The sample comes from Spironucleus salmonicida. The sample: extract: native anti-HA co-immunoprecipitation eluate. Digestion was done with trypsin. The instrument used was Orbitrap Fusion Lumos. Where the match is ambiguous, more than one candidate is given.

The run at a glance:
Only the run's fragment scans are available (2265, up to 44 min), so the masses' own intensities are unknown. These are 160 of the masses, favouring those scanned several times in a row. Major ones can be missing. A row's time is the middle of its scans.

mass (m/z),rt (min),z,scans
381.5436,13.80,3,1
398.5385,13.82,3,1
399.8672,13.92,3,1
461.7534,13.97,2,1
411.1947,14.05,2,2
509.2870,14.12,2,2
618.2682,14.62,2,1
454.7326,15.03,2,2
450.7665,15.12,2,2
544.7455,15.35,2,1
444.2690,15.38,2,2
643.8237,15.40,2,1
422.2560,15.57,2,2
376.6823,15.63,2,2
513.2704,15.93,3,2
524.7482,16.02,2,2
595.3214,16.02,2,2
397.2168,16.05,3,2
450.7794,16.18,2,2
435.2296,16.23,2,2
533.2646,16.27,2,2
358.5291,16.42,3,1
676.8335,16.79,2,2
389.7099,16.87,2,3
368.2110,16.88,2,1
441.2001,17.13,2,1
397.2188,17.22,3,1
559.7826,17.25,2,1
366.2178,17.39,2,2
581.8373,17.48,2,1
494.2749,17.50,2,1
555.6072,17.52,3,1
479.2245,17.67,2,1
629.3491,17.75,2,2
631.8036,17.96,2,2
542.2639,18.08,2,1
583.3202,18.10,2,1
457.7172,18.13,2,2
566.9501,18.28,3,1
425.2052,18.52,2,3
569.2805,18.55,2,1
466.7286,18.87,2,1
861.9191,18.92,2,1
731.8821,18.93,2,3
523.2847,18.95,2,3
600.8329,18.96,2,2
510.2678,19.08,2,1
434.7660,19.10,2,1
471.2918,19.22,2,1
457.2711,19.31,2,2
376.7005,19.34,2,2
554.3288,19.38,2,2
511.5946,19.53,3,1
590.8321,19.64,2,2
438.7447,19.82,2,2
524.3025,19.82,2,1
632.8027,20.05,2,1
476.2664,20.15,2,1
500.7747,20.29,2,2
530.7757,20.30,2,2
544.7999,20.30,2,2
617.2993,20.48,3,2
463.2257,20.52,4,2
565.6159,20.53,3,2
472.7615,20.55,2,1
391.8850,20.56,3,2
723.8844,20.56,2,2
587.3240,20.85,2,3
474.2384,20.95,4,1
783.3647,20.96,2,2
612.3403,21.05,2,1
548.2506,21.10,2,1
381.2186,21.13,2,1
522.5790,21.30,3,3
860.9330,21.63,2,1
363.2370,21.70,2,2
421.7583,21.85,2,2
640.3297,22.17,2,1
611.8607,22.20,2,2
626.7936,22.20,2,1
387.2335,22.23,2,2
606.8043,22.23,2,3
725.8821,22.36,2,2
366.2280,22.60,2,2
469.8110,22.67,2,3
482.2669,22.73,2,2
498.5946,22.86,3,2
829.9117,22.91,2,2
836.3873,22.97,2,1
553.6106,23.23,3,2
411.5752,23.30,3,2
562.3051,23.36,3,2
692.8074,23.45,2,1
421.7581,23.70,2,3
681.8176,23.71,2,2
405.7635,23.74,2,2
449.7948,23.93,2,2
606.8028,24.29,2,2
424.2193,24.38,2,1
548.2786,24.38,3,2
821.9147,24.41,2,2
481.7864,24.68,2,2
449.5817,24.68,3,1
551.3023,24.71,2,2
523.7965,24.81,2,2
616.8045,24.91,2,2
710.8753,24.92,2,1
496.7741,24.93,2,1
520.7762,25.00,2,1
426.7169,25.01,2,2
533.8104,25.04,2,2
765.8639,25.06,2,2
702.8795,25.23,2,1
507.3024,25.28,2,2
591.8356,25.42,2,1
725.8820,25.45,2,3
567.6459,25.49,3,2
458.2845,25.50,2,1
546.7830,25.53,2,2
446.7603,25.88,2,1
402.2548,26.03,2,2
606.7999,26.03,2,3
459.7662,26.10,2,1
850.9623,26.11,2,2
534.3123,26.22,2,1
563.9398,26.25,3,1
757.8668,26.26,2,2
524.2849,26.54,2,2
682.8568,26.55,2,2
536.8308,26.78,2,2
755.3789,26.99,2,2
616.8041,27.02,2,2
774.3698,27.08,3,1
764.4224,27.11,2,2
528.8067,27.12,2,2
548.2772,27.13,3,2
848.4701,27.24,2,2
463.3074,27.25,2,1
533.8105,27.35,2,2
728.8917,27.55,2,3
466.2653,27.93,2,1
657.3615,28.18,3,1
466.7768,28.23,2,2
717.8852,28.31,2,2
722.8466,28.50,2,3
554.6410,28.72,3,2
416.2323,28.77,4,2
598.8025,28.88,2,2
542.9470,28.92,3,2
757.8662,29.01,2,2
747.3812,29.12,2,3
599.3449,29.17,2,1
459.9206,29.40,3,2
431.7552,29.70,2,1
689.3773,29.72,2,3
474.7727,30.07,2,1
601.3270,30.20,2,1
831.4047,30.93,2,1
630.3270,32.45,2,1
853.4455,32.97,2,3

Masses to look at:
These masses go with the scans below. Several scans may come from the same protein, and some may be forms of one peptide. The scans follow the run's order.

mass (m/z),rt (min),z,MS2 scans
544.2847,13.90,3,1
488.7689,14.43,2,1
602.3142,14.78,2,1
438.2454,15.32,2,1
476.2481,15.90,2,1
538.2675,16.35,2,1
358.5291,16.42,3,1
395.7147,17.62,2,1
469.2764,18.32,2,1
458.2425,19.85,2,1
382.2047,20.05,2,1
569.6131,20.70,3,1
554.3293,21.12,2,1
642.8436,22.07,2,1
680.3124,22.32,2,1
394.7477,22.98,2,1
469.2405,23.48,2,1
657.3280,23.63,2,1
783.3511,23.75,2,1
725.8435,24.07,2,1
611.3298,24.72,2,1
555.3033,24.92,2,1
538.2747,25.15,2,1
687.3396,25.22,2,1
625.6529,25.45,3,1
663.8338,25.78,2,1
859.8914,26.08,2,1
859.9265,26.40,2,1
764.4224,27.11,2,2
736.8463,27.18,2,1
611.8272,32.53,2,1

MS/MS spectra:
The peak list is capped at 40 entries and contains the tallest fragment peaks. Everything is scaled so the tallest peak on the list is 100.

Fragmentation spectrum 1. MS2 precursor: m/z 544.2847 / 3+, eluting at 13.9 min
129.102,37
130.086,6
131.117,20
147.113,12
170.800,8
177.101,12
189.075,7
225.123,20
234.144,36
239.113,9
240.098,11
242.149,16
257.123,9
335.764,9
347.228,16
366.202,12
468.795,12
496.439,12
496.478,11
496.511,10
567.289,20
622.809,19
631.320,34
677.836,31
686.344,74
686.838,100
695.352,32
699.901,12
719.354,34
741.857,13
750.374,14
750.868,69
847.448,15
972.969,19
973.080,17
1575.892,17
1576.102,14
Fragment annotation: y1 147.11 | y2 234.14 | y3 347.23 | y6 719.35 | y7 847.45 | y10^2+ 567.29 | y11^2+ 631.32 | y12^2+ 695.35 | b2 242.15 | y1-H2O 129.10 | y1-NH3 130.09 | y11-NH3^2+ 622.81 | y12-H2O^2+ 686.34 | y12-NH3^2+ 686.84 | y13-H2O^2+ 750.37 | y13-NH3^2+ 750.87 | b2-NH3 225.12 | QQ internal 257.12
Rank 1: LQQQANTKNEELSK [secure, 99%]

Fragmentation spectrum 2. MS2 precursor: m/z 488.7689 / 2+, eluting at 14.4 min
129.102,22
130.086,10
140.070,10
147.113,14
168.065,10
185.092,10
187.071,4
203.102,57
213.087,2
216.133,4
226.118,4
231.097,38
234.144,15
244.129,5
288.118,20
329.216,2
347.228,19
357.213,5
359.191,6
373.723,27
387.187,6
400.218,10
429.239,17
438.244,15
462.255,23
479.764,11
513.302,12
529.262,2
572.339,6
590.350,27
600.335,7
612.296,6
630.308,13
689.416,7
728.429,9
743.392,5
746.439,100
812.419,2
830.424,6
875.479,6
Fragment annotation: y1 147.11 | y2 234.14 | y3 347.23 | y4 462.26 | y5 590.35 | y6 689.42 | y7 746.44 | y7^2+ 373.72 | y8 875.48 | y8^2+ 438.24 | b2 231.10 | b3 288.12 | b4 387.19 | b6 630.31 | b7 743.39 | b8 830.42 | y1-H2O 129.10 | y1-NH3 130.09 | y2-H2O 216.13 | y3-H2O 329.22 | y5-H2O 572.34 | y7-H2O 728.43 | y8-H2O^2+ 429.24 | b2-H2O 213.09 | b6-H2O 612.30 | b8-H2O 812.42 | a2 203.10 | a4 359.19 | precursor-H2O^2+ 479.76 | EG internal 187.07 | KD internal 244.13 | KDL internal 357.21 | GVKD internal 400.22
Rank 1: TEGVKDLSK [secure, 99%]

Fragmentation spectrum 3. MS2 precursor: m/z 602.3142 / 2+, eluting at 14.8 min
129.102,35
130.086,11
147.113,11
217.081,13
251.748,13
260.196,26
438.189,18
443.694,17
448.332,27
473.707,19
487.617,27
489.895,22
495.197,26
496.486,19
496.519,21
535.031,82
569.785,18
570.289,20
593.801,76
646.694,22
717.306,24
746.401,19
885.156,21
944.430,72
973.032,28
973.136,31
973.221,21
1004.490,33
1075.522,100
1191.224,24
Fragment annotation: y1 147.11 | y2 260.20 | y7 746.40 | y9 1004.49 | y10 1075.52 | b7 717.31 | b9 944.43 | y1-H2O 129.10 | y1-NH3 130.09 | precursor-NH3^2+ 593.80
Rank 1: KAEEGSDQVLK [secure, 99%]

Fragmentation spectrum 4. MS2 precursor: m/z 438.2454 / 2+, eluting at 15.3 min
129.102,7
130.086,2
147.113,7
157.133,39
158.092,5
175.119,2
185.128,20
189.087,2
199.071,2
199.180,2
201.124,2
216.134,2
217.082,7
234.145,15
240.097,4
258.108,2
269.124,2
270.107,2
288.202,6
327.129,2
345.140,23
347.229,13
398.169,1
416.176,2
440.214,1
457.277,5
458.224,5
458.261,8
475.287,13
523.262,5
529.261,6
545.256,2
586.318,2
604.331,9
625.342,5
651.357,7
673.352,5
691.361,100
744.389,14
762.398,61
Fragment annotation: y1 147.11 | y2 234.15 | y3 347.23 | y4 475.29 | y5 604.33 | y6 691.36 | y7 762.40 | b2 185.13 | b5 529.26 | y1-H2O 129.10 | y1-NH3 130.09 | y2-H2O 216.13 | y4-H2O 457.28 | y4-NH3 458.26 | y5-H2O 586.32 | y6-H2O 673.35 | y7-H2O 744.39 | a2 157.13 | SE-CO internal 189.09 | SE-H2O internal 199.07 | LS internal 201.12 | SE internal 217.08 | EQ-H2O internal 240.10 | EQ internal 258.11 | SEQ-H2O internal 327.13 | SEQ internal 345.14 | ASEQ internal 416.18 | SEQL internal 458.22
Rank 1: LASEQLSK [secure, 99%]

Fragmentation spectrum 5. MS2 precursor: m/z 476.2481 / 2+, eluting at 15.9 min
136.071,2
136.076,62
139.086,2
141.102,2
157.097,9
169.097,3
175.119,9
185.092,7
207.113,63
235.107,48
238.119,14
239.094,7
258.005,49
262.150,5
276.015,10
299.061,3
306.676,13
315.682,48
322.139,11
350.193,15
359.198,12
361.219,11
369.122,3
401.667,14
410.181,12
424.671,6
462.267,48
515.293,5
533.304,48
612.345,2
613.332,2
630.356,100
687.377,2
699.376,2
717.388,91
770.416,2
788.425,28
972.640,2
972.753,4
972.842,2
Fragment annotation: y1 175.12 | y2 262.15 | y3 361.22 | y4 462.27 | y5 533.30 | y6 630.36 | y6^2+ 315.68 | y7 717.39 | y7^2+ 359.20 | y8 788.43 | b2 235.11 | b3 322.14 | y5-H2O 515.29 | y6-H2O 612.35 | y6-NH3 613.33 | y6-H2O^2+ 306.68 | y7-H2O 699.38 | y7-H2O^2+ 350.19 | y8-H2O 770.42 | a2 207.11 | PA-CO internal 141.10 | SP-CO internal 157.10 | PA internal 169.10 | SP internal 185.09 | imm Y 136.08
Rank 1: YASPATVSR [secure, 99%]

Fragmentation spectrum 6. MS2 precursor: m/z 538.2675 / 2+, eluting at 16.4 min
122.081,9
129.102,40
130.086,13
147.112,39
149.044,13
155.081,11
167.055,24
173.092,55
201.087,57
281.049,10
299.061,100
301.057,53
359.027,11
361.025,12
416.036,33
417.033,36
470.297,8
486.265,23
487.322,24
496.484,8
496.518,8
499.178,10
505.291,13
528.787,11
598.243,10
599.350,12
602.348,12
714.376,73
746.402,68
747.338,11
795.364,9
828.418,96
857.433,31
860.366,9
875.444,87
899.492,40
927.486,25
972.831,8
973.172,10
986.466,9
Fragment annotation: y1 147.11 | y4 487.32 | y5 602.35 | y7 746.40 | y8 875.44 | b2 201.09 | y1-H2O 129.10 | y1-NH3 130.09 | y4-NH3 470.30 | y8-H2O 857.43 | y9-H2O 986.47 | a2 173.09
Rank 1: AEEGSDQVLK [secure, 99%]

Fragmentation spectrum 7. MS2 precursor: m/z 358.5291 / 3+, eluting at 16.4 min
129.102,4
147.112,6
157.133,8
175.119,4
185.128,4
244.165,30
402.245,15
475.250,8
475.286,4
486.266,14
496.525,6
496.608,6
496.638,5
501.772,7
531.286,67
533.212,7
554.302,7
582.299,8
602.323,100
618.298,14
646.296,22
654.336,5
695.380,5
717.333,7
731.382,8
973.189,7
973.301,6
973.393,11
Fragment annotation: y1 147.11 | y2 244.17 | y8^2+ 501.77 | b2 185.13 | b6 717.33 | y1-H2O 129.10 | a2 157.13
Rank 1: ALRDM(+15.99)NLPK [favoured, 75%]; alternatively something unlisted [outside chance, 25%]

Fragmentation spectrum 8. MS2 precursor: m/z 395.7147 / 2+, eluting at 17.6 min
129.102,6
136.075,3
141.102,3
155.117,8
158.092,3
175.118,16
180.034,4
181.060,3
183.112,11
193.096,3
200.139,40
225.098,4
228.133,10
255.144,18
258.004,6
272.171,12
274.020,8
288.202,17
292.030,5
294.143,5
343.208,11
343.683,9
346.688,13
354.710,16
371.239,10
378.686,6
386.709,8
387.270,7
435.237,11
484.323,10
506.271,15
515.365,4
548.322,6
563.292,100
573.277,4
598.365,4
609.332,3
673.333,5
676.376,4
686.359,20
Fragment annotation: y1 175.12 | y2 272.17 | y3 343.21 | y4 506.27 | y5 563.29 | y6 676.38 | b2 228.13 | y1-NH3 158.09 | y2-NH3 255.14 | a2 200.14 | precursor-H2O^2+ 386.71 | imm Y 136.08
Rank 1: NLGYAPR [secure, 99%]

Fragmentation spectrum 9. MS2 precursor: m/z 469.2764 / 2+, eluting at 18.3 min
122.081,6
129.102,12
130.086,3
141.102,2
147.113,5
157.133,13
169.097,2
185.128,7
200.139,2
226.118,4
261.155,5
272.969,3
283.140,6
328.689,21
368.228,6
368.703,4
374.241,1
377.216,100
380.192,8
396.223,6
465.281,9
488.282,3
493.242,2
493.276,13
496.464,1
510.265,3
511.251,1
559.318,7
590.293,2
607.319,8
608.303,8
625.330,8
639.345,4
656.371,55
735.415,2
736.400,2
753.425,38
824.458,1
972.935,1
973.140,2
Fragment annotation: y1 147.11 | y2 261.16 | y3 374.24 | y4 488.28 | y5 559.32 | y6 656.37 | y6^2+ 328.69 | y7 753.43 | y7^2+ 377.22 | y8 824.46 | b2 185.13 | y1-H2O 129.10 | y1-NH3 130.09 | y6-NH3 639.35 | y7-NH3 736.40 | y7-NH3^2+ 368.70 | a2 157.13 | AP-CO internal 141.10 | AP internal 169.10 | PAN internal 283.14 | PPAN internal 380.19 | PANI internal 396.22 | PPANI internal 493.28 | PANIN internal 510.27 | PPANIN internal 607.32
Rank 1: LAPPANINK [secure, 99%]

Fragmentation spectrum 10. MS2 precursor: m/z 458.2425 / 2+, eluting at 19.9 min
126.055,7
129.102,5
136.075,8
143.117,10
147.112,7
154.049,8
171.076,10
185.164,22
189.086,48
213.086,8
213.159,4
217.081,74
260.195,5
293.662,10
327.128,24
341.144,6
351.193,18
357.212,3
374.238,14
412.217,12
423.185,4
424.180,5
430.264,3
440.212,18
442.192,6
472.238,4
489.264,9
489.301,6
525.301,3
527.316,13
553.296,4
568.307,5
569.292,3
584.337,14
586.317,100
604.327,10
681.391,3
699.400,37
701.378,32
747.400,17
Fragment annotation: y1 147.11 | y2 260.20 | y3 374.24 | y4 489.26 | y5 586.32 | y5^2+ 293.66 | y6 699.40 | b2 217.08 | y1-H2O 129.10 | y3-NH3 357.21 | y4-NH3 472.24 | y5-H2O 568.31 | y5-NH3 569.29 | y6-H2O 681.39 | a2 189.09 | PD internal 213.09 | PDN internal 327.13 | LPDN internal 440.21
Rank 1: SELPDNLK [secure, 99%]
Apparently also in the isolation window: LVPDQTLK, 2+, precursor 457.27. Ions: b2 213.16 | y4 489.30 | b5 553.30 | y5 604.33 | y6 701.38

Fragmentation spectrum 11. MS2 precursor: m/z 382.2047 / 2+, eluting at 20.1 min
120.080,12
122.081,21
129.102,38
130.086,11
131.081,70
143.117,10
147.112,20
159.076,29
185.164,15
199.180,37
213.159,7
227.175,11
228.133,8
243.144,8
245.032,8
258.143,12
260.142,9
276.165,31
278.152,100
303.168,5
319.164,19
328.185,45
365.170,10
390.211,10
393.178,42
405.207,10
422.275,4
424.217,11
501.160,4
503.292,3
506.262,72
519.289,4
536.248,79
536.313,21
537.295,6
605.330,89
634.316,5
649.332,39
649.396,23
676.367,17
Fragment annotation: y1 147.11 | y2 278.15 | y3 393.18 | y4 506.26 | y5 605.33 | y5^2+ 303.17 | y6 676.37 | b2 159.08 | b3 258.14 | y1-H2O 129.10 | y1-NH3 130.09 | y2-H2O 260.14 | a2 131.08 | VL-CO internal 185.16 | VL internal 213.16 | VLD internal 328.19
Rank 1: SAVLDMK [secure, 99%]

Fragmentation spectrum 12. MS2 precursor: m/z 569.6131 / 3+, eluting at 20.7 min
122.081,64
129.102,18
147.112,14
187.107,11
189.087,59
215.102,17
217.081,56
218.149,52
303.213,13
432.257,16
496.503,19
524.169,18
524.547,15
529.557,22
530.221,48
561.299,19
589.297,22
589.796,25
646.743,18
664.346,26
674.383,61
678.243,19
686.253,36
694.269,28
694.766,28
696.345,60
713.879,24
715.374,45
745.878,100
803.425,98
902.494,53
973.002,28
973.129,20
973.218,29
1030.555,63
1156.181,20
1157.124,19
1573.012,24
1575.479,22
Fragment annotation: y1 147.11 | y2 303.21 | y3 432.26 | y4 561.30 | y5 674.38 | y6 803.43 | y7 902.49 | y8 1030.56 | y9^2+ 589.30 | y11^2+ 696.35 | y12^2+ 745.88 | b2 217.08 | y1-H2O 129.10 | y11-CH4SO^2+ 664.35 | y12-CH4SO^2+ 713.88 | a2 189.09 | VD-CO internal 187.11 | VD internal 215.10 | y9^2+ iso1 589.80
Rank 1: SEVDVM(+15.99)QVELEERK [secure, 99%]

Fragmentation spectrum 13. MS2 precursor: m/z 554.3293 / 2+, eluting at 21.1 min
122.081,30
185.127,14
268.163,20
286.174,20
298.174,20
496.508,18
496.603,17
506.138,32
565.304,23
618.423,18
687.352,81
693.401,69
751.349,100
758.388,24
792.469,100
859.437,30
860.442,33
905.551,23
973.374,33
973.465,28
Fragment annotation: y4 565.30 | y5 693.40 | y6 792.47 | y7 905.55 | b3-H2O 298.17
Rank 1: TTIVKNYLR [secure, 99%]

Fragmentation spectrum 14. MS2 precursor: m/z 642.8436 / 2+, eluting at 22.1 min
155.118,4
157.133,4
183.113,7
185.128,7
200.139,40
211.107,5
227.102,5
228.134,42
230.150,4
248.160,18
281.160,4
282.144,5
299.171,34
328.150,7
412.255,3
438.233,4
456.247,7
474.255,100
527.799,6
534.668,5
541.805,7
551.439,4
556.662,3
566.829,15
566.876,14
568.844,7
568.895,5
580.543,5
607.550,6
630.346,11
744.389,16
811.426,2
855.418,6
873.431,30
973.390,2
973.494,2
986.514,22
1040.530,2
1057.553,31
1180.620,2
Fragment annotation: y2 248.16 | y4 474.26 | y6 630.35 | y7 744.39 | y8 873.43 | y9 986.51 | y10 1057.55 | b2 228.13 | b3 299.17 | b4 412.26 | b8 811.43 | y2-H2O 230.15 | y4-H2O 456.25 | y8-H2O 855.42 | y10-NH3 1040.53 | b2-NH3 211.11 | b3-H2O 281.16 | b3-NH3 282.14 | a2 200.14 | LA-CO internal 157.13 | LA internal 185.13 | PE internal 227.10 | PET internal 328.15
Rank 1: NLAIENGVPETK [secure, 99%]

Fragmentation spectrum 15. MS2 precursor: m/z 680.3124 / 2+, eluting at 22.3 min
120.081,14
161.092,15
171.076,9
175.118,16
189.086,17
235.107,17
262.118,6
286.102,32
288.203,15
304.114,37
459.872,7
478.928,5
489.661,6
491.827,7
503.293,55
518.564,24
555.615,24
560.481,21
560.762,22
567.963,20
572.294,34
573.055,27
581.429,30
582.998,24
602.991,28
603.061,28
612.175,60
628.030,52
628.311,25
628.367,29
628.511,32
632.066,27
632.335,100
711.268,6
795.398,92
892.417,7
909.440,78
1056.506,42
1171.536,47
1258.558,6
Fragment annotation: y1 175.12 | y2 288.20 | y4 503.29 | y5 632.34 | y6 795.40 | y7 909.44 | y8 1056.51 | y9 1171.54 | y10 1258.56 | b2 189.09 | b3 304.11 | y7-NH3 892.42 | b2-H2O 171.08 | b3-H2O 286.10 | b6-NH3 711.27 | a2 161.09 | FN internal 262.12 | imm F 120.08
Rank 1: TSDFNYESQLR [secure, 99%]

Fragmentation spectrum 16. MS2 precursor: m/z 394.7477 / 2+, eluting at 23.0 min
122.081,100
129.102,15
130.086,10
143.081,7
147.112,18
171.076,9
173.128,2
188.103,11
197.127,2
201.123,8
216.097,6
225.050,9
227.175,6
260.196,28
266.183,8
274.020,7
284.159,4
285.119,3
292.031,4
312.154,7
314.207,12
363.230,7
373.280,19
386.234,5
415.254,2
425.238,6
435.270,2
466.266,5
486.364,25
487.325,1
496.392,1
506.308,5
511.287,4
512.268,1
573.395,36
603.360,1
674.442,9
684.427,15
Fragment annotation: y1 147.11 | y2 260.20 | y3 373.28 | y4 486.36 | y5 573.40 | y6 674.44 | b2 216.10 | y1-H2O 129.10 | y1-NH3 130.09 | b3-H2O 285.12 | b5-H2O 511.29 | b5-NH3 512.27 | a2 188.10 | precursor-NH3^2+ 386.23 | SL-CO internal 173.13 | SL internal 201.12 | LL internal 227.18 | SLL internal 314.21 | TSLL internal 415.25
Rank 1: NTSLLLK [secure, 99%]

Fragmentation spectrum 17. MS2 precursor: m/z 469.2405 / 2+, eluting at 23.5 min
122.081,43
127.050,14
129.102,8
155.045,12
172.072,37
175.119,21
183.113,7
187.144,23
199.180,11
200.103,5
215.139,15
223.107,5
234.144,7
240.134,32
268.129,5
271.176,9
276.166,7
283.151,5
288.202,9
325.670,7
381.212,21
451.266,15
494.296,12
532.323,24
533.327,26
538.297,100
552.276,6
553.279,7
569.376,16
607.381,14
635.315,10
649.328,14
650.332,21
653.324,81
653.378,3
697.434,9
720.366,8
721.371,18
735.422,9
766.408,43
Fragment annotation: y1 175.12 | y2 288.20 | y3 451.27 | y4 538.30 | y5 653.32 | y6 766.41 | b2 172.07 | y2-NH3 271.18 | y5-H2O 635.32 | b2-NH3 155.05 | b3-NH3 268.13
Rank 1: GNLDSYLR [secure, 99%]

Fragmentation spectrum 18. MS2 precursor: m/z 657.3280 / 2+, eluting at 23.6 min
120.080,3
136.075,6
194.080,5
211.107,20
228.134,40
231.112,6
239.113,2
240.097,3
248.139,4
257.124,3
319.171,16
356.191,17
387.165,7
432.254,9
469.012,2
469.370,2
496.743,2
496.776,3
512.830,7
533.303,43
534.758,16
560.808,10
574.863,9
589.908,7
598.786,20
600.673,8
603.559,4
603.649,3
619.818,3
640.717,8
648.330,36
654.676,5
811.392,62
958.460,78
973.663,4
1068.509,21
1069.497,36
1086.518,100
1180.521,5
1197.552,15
Fragment annotation: y3 319.17 | y4 432.25 | y5 533.30 | y6 648.33 | y7 811.39 | y8 958.46 | y9 1086.52 | b2 228.13 | b3 356.19 | y9-H2O 1068.51 | y9-NH3 1069.50 | y9-H2O^2+ 534.76 | y10-NH3 1197.55 | y10-H2O^2+ 598.79 | b2-NH3 211.11 | QQ internal 257.12 | imm F 120.08 | imm Y 136.08
Rank 1: VQQFYDTLGSR [secure, 99%]

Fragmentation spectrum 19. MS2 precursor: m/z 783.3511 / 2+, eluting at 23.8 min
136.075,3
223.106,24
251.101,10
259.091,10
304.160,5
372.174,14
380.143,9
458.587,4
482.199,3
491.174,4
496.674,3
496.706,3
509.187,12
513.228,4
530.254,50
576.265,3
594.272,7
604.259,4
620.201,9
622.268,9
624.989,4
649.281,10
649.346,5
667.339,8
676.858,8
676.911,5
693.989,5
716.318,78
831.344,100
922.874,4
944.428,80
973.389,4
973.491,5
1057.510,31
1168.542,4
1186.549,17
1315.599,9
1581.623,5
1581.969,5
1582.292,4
Fragment annotation: y2 304.16 | y4 530.25 | y6 716.32 | y7 831.34 | y8 944.43 | y9 1057.51 | y10 1186.55 | y11 1315.60 | b2 251.10 | b3 380.14 | b4 509.19 | b5 622.27 | y4-NH3 513.23 | y10-H2O 1168.54 | b4-H2O 491.17 | b5-H2O 604.26 | a2 223.11 | a5 594.27 | EE internal 259.09 | EEL internal 372.17 | imm Y 136.08
Rank 1: SYEELIDGEPEER [secure, 99%]

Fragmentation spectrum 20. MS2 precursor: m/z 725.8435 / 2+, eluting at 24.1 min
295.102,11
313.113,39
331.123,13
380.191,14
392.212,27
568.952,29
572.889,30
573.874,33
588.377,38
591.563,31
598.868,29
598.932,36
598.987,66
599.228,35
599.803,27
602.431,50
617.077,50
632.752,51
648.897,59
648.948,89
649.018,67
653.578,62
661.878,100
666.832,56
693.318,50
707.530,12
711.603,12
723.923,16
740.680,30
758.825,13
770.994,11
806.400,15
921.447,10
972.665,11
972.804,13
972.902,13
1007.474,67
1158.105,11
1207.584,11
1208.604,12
Fragment annotation: y4 392.21 | y6 693.32 | y7 806.40 | y9 1007.47 | y11 1207.58 | b3 331.12 | b3-H2O 313.11
Rank 1: ENSISNIDWGTSK [secure, 99%]

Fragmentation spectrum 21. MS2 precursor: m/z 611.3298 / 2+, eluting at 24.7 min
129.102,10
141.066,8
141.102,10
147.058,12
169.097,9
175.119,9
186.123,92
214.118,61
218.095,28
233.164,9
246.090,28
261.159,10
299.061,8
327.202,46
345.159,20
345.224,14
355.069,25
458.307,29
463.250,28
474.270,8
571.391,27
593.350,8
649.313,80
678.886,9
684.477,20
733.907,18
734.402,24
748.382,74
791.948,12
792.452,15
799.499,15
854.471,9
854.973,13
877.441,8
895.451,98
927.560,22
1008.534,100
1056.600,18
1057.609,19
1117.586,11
Fragment annotation: y5 463.25 | y7 649.31 | y8 748.38 | y9 895.45 | y10 1008.53 | b2 214.12 | b3 327.20 | b4 474.27 | y1-H2O 129.10 | y9-H2O 877.44 | a2 186.12 | LF-CO internal 233.16 | LF internal 261.16
Rank 1: NVLFVGESGTAK [probable, 90%]

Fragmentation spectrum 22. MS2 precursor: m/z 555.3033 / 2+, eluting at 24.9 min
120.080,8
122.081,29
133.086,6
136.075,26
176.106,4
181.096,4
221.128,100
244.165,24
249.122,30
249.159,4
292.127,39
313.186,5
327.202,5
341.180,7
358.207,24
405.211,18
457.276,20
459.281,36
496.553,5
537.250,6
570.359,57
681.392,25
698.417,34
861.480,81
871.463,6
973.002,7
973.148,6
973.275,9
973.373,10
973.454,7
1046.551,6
Fragment annotation: y2 244.17 | y3 358.21 | y4 457.28 | y5 570.36 | y6 698.42 | y7 861.48 | b2 249.12 | y3-NH3 341.18 | y6-NH3 681.39 | a2 221.13 | YQ internal 292.13 | IVN internal 327.20 | YQI internal 405.21 | imm F 120.08 | imm Y 136.08
Rank 1: TFYQIVNPK [secure, 99%]

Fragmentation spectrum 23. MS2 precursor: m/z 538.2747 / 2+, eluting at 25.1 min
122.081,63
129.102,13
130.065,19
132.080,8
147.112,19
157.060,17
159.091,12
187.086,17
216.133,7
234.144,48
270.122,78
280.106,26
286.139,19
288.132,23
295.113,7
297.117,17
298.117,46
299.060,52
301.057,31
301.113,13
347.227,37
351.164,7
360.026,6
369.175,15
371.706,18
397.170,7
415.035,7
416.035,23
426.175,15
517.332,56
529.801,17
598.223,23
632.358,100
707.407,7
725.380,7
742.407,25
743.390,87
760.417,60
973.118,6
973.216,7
Fragment annotation: y1 147.11 | y2 234.14 | y3 347.23 | y5 517.33 | y6 632.36 | y7 760.42 | y1-H2O 129.10 | y2-H2O 216.13 | y7-H2O 742.41 | y7-NH3 743.39 | y7-H2O^2+ 371.71 | b2-H2O 298.12 | b3-H2O 426.18 | b5-H2O 598.22 | a2 288.13 | DGL internal 286.14 | QDG internal 301.11 | imm W 159.09
Rank 1: EWQDGLLSK [secure, 99%]

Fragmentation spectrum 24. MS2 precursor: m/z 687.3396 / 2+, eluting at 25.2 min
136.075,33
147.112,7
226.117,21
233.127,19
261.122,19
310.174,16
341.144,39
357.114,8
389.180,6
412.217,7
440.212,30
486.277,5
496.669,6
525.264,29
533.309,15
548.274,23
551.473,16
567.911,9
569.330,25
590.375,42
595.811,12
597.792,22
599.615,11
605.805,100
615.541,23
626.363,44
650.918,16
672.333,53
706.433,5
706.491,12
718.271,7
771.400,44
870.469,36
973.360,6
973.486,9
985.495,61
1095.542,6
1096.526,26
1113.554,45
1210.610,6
Fragment annotation: y1 147.11 | y2 310.17 | y4 525.26 | y5 672.33 | y6 771.40 | y7 870.47 | y8 985.50 | y9 1113.55 | y10 1210.61 | y10^2+ 605.81 | b2 261.12 | b3 389.18 | y9-H2O 1095.54 | y9-NH3 1096.53 | y9-H2O^2+ 548.27 | a2 233.13 | PQ internal 226.12 | PQD internal 341.14 | PQDV internal 440.21 | imm Y 136.08
Rank 1: YPQDVVFSQYK [secure, 99%]

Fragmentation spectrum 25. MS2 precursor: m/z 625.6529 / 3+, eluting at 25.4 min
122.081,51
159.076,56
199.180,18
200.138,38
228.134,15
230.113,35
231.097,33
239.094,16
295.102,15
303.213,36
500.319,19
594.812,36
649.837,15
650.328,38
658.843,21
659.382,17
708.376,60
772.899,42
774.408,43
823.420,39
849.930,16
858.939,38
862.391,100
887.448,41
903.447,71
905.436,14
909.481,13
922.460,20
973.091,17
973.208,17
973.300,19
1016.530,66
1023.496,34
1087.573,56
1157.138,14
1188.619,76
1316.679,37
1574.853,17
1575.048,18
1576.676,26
Fragment annotation: y2 303.21 | y5 659.38 | y6 774.41 | y7 903.45 | y8 1016.53 | y9 1087.57 | y10 1188.62 | y10^2+ 594.81 | y11 1316.68 | y11^2+ 658.84 | y12^2+ 708.38 | y13^2+ 772.90 | y14^2+ 823.42 | y15^2+ 858.94 | y16^2+ 887.45 | b2 159.08 | b3 230.11 | y11-H2O^2+ 649.84 | y11-NH3^2+ 650.33 | y15-H2O^2+ 849.93 | VQ-CO internal 200.14 | VQ internal 228.13 | TE internal 231.10
Rank 1: TGATEVQTALEDNLEKR [secure, 99%]

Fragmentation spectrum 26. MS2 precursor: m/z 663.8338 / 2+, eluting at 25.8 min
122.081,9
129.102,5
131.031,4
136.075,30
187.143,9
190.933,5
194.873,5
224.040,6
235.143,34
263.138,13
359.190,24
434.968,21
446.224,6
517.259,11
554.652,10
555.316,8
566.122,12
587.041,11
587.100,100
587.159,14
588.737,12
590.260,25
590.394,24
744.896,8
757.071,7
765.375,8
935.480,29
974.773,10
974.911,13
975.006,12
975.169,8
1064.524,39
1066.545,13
Fragment annotation: y3 359.19 | y4 446.22 | y5 517.26 | y7 765.38 | y9 935.48 | y10 1064.52 | b2 263.14 | y1-H2O 129.10 | a2 235.14 | imm Y 136.08
Rank 1: VYEGLTFASPDK [secure, 99%]

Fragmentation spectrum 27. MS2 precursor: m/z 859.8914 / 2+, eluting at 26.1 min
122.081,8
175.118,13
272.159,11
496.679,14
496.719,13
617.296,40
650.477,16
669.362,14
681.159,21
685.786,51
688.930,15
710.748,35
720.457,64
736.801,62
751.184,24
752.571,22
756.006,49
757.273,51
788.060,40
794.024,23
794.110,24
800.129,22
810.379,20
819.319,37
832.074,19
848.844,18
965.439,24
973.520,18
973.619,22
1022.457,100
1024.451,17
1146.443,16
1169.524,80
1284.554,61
Fragment annotation: y1 175.12 | y5 617.30 | y8 965.44 | y9 1022.46 | y10 1169.52 | y11 1284.55 | b3 272.16
Rank 1: TGIYDFGANYAQQDR [secure, 99%]

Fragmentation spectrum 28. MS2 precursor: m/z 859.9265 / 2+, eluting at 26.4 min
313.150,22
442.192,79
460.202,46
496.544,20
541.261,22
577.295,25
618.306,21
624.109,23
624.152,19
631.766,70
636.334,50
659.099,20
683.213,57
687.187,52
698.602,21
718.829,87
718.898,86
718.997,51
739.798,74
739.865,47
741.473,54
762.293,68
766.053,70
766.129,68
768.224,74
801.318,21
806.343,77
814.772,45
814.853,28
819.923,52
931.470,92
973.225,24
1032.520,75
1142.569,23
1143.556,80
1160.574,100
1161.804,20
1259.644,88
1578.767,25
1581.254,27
Relative to scan 25, this peptide measures about 156.10 Da lighter. Shifted by that mass: that scan's y6 to 618.31 (y5 here), y9 to 931.47 (y8 here), y10 to 1032.52 (y9 here), y11 to 1160.57 (y10 here).
Fragment annotation: y5 618.31 | y8 931.47 | y9 1032.52 | y10 1160.57 | y11 1259.64 | b5 460.20 | y10-H2O 1142.57 | y10-NH3 1143.56 | b4-H2O 313.15 | b5-H2O 442.19 | b6-H2O 541.26
Rank 1: TGATEVQTALEDNLEK [probable, 90%]

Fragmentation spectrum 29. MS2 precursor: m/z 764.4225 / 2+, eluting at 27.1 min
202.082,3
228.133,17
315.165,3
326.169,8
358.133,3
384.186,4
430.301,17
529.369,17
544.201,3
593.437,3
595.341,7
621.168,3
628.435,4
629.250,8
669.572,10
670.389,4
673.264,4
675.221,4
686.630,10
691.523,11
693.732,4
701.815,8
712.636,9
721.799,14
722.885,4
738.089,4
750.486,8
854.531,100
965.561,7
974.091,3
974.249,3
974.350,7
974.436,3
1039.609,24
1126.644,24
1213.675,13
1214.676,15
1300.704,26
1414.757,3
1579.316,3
Fragment annotation: y4 430.30 | y5 529.37 | y6 628.44 | y8 854.53 | y10 1039.61 | y11 1126.64 | y12 1213.68 | y13 1300.70 | y14 1414.76 | b2 228.13 | b3 315.17 | y9-NH3 965.56 | b4-H2O 384.19 | NS internal 202.08 | PEV internal 326.17 | PEVVGL internal 595.34 | y12 iso1 1214.68
Rank 1: INSSSGQPEVVGLLK [secure, 99%]

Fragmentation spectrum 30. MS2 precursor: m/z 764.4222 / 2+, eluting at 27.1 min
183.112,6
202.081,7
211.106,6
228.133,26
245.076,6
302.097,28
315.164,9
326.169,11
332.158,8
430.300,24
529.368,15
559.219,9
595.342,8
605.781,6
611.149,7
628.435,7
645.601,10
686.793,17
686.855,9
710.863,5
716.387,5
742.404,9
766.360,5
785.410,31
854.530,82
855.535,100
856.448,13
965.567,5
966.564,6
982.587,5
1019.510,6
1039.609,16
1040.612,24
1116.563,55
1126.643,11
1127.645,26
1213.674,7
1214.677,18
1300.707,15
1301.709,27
Same precursor as scan 29 and at about the same time. Recurring here: scan 29's y4, y5, y6, y8, y10, y11, y12 and y13.
Fragment annotation: y4 430.30 | y5 529.37 | y6 628.44 | y8 854.53 | y9 982.59 | y10 1039.61 | y11 1126.64 | y12 1213.67 | y13 1300.71 | b2 228.13 | b3 315.16 | y9-NH3 965.57 | b2-NH3 211.11 | PEV internal 326.17 | PEVVGL internal 595.34 | y9-NH3 iso1 966.56
Rank 1: INSSSGQPEVVGLLK [secure, 99%]

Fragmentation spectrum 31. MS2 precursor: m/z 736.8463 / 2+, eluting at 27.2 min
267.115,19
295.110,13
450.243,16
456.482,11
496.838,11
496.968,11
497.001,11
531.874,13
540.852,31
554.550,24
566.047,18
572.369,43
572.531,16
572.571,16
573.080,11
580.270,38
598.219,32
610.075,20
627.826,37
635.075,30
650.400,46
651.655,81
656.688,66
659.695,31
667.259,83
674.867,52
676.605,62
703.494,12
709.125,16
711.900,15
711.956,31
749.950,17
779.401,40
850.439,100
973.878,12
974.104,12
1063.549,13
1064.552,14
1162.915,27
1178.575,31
Fragment annotation: y3 450.24 | y6 779.40 | y7 850.44 | y9 1063.55 | y10 1178.58 | b2 295.11 | a2 267.12 | y9 iso1 1064.55
Rank 1: M(+15.99)FDNVASLEFQR [probable, 90%]

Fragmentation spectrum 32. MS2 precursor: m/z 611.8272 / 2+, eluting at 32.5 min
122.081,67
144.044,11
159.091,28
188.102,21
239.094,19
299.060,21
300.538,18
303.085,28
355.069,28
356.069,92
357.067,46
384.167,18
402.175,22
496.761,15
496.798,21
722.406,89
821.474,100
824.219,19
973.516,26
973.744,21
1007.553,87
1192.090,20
Fragment annotation: y6 722.41 | y7 821.47 | y8 1007.55 | b3 402.18 | b3-H2O 384.17 | a2 188.10 | imm W 159.09
Rank 1: NTWVLDTFVK [probable, 90%]

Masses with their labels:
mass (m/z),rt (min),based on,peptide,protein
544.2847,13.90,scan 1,LQQQANTKNEELSK,Dynein heavy chain (A0A9P8M0H3)
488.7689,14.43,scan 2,TEGVKDLSK,Dynein heavy chain (A0A9P8M0H3)
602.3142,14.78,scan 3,KAEEGSDQVLK,Dynein heavy chain (A0A9P8M0H3)
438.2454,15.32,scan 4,LASEQLSK,Dynein heavy chain (A0A9P8M0H3)
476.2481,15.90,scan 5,YASPATVSR,Dynein heavy chain (A0A9P8M0H3)
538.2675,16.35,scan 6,AEEGSDQVLK,Dynein heavy chain (A0A9P8M0H3)
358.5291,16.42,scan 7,ALRDM(+15.99)NLPK (uncertain),"Dynein heavy chain (A0A9P8M0H3), if the peptide is right"
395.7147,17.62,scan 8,NLGYAPR,Dynein heavy chain (A0A9P8M0H3)
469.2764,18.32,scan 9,LAPPANINK,Dynein heavy chain (A0A9P8M0H3)
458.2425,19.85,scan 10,SELPDNLK,Dynein heavy chain (A0A9P8M0H3)
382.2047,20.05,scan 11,SAVLDMK,Dynein heavy chain (A0A9P8M0H3)
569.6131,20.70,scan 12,SEVDVM(+15.99)QVELEERK,Dynein heavy chain (A0A9P8M0H3)
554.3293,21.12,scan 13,TTIVKNYLR,Dynein heavy chain (A0A9P8M0H3)
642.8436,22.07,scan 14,NLAIENGVPETK,Dynein heavy chain (A0A9P8M0H3)
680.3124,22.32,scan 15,TSDFNYESQLR,Dynein heavy chain (A0A9P8M0H3)
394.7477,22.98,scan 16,NTSLLLK,Dynein heavy chain (A0A9P8M0H3)
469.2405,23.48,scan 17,GNLDSYLR,Dynein heavy chain (A0A9P8M0H3)
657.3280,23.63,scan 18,VQQFYDTLGSR,Dynein heavy chain (A0A9P8M0H3)
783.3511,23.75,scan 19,SYEELIDGEPEER,Dynein heavy chain (A0A9P8M0H3)
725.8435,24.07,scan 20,ENSISNIDWGTSK,Dynein heavy chain (A0A9P8M0H3)
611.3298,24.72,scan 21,NVLFVGESGTAK,Dynein heavy chain (A0A9P8M0H3)
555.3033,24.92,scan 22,TFYQIVNPK,Dynein heavy chain (A0A9P8M0H3)
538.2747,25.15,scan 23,EWQDGLLSK,Dynein heavy chain (A0A9P8M0H3)
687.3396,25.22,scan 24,YPQDVVFSQYK,Dynein heavy chain (A0A9P8M0H3)
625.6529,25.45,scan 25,TGATEVQTALEDNLEKR,Dynein heavy chain (A0A9P8M0H3)
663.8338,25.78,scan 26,VYEGLTFASPDK,Dynein heavy chain (A0A9P8M0H3)
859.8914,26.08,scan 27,TGIYDFGANYAQQDR,Dynein heavy chain (A0A9P8M0H3)
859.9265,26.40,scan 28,TGATEVQTALEDNLEK,Dynein heavy chain (A0A9P8M0H3)
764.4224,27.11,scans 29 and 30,INSSSGQPEVVGLLK,Dynein heavy chain (A0A9P8M0H3)
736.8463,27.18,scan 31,M(+15.99)FDNVASLEFQR,Dynein heavy chain (A0A9P8M0H3)
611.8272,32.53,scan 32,NTWVLDTFVK,Dynein heavy chain (A0A9P8M0H3)

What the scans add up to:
- Scans 1, 2, 3, 4, 5, 6, 8, 9, 10, 11, 12, 13, 14, 15, 16, 17, 18, 19, 20, 21, 22, 23, 24, 25, 26, 27, 28, 29, 30, 31 and 32: 30 peptides of Dynein heavy chain (SS50377_20700, A0A9P8M0H3). These scans cover residues 1973-1984, 2036-2050, 2149-2159, 2226-2234, 2339-2346, 2388-2395, 2477-2483, 2505-2515, 2546-2554, 2571-2579, 2648-2656, 2666-2672, 2721-2735, 2759-2780, 2812-2819, 2905-2914, 2918-2938, 2956-2972, 3140-3151, 3154-3160, 3240-3252, 3389-3397, 3444-3455, 3623-3636, 3663-3676 and 3739-3751 of its 5158 residues. Scan 7 may belong here too.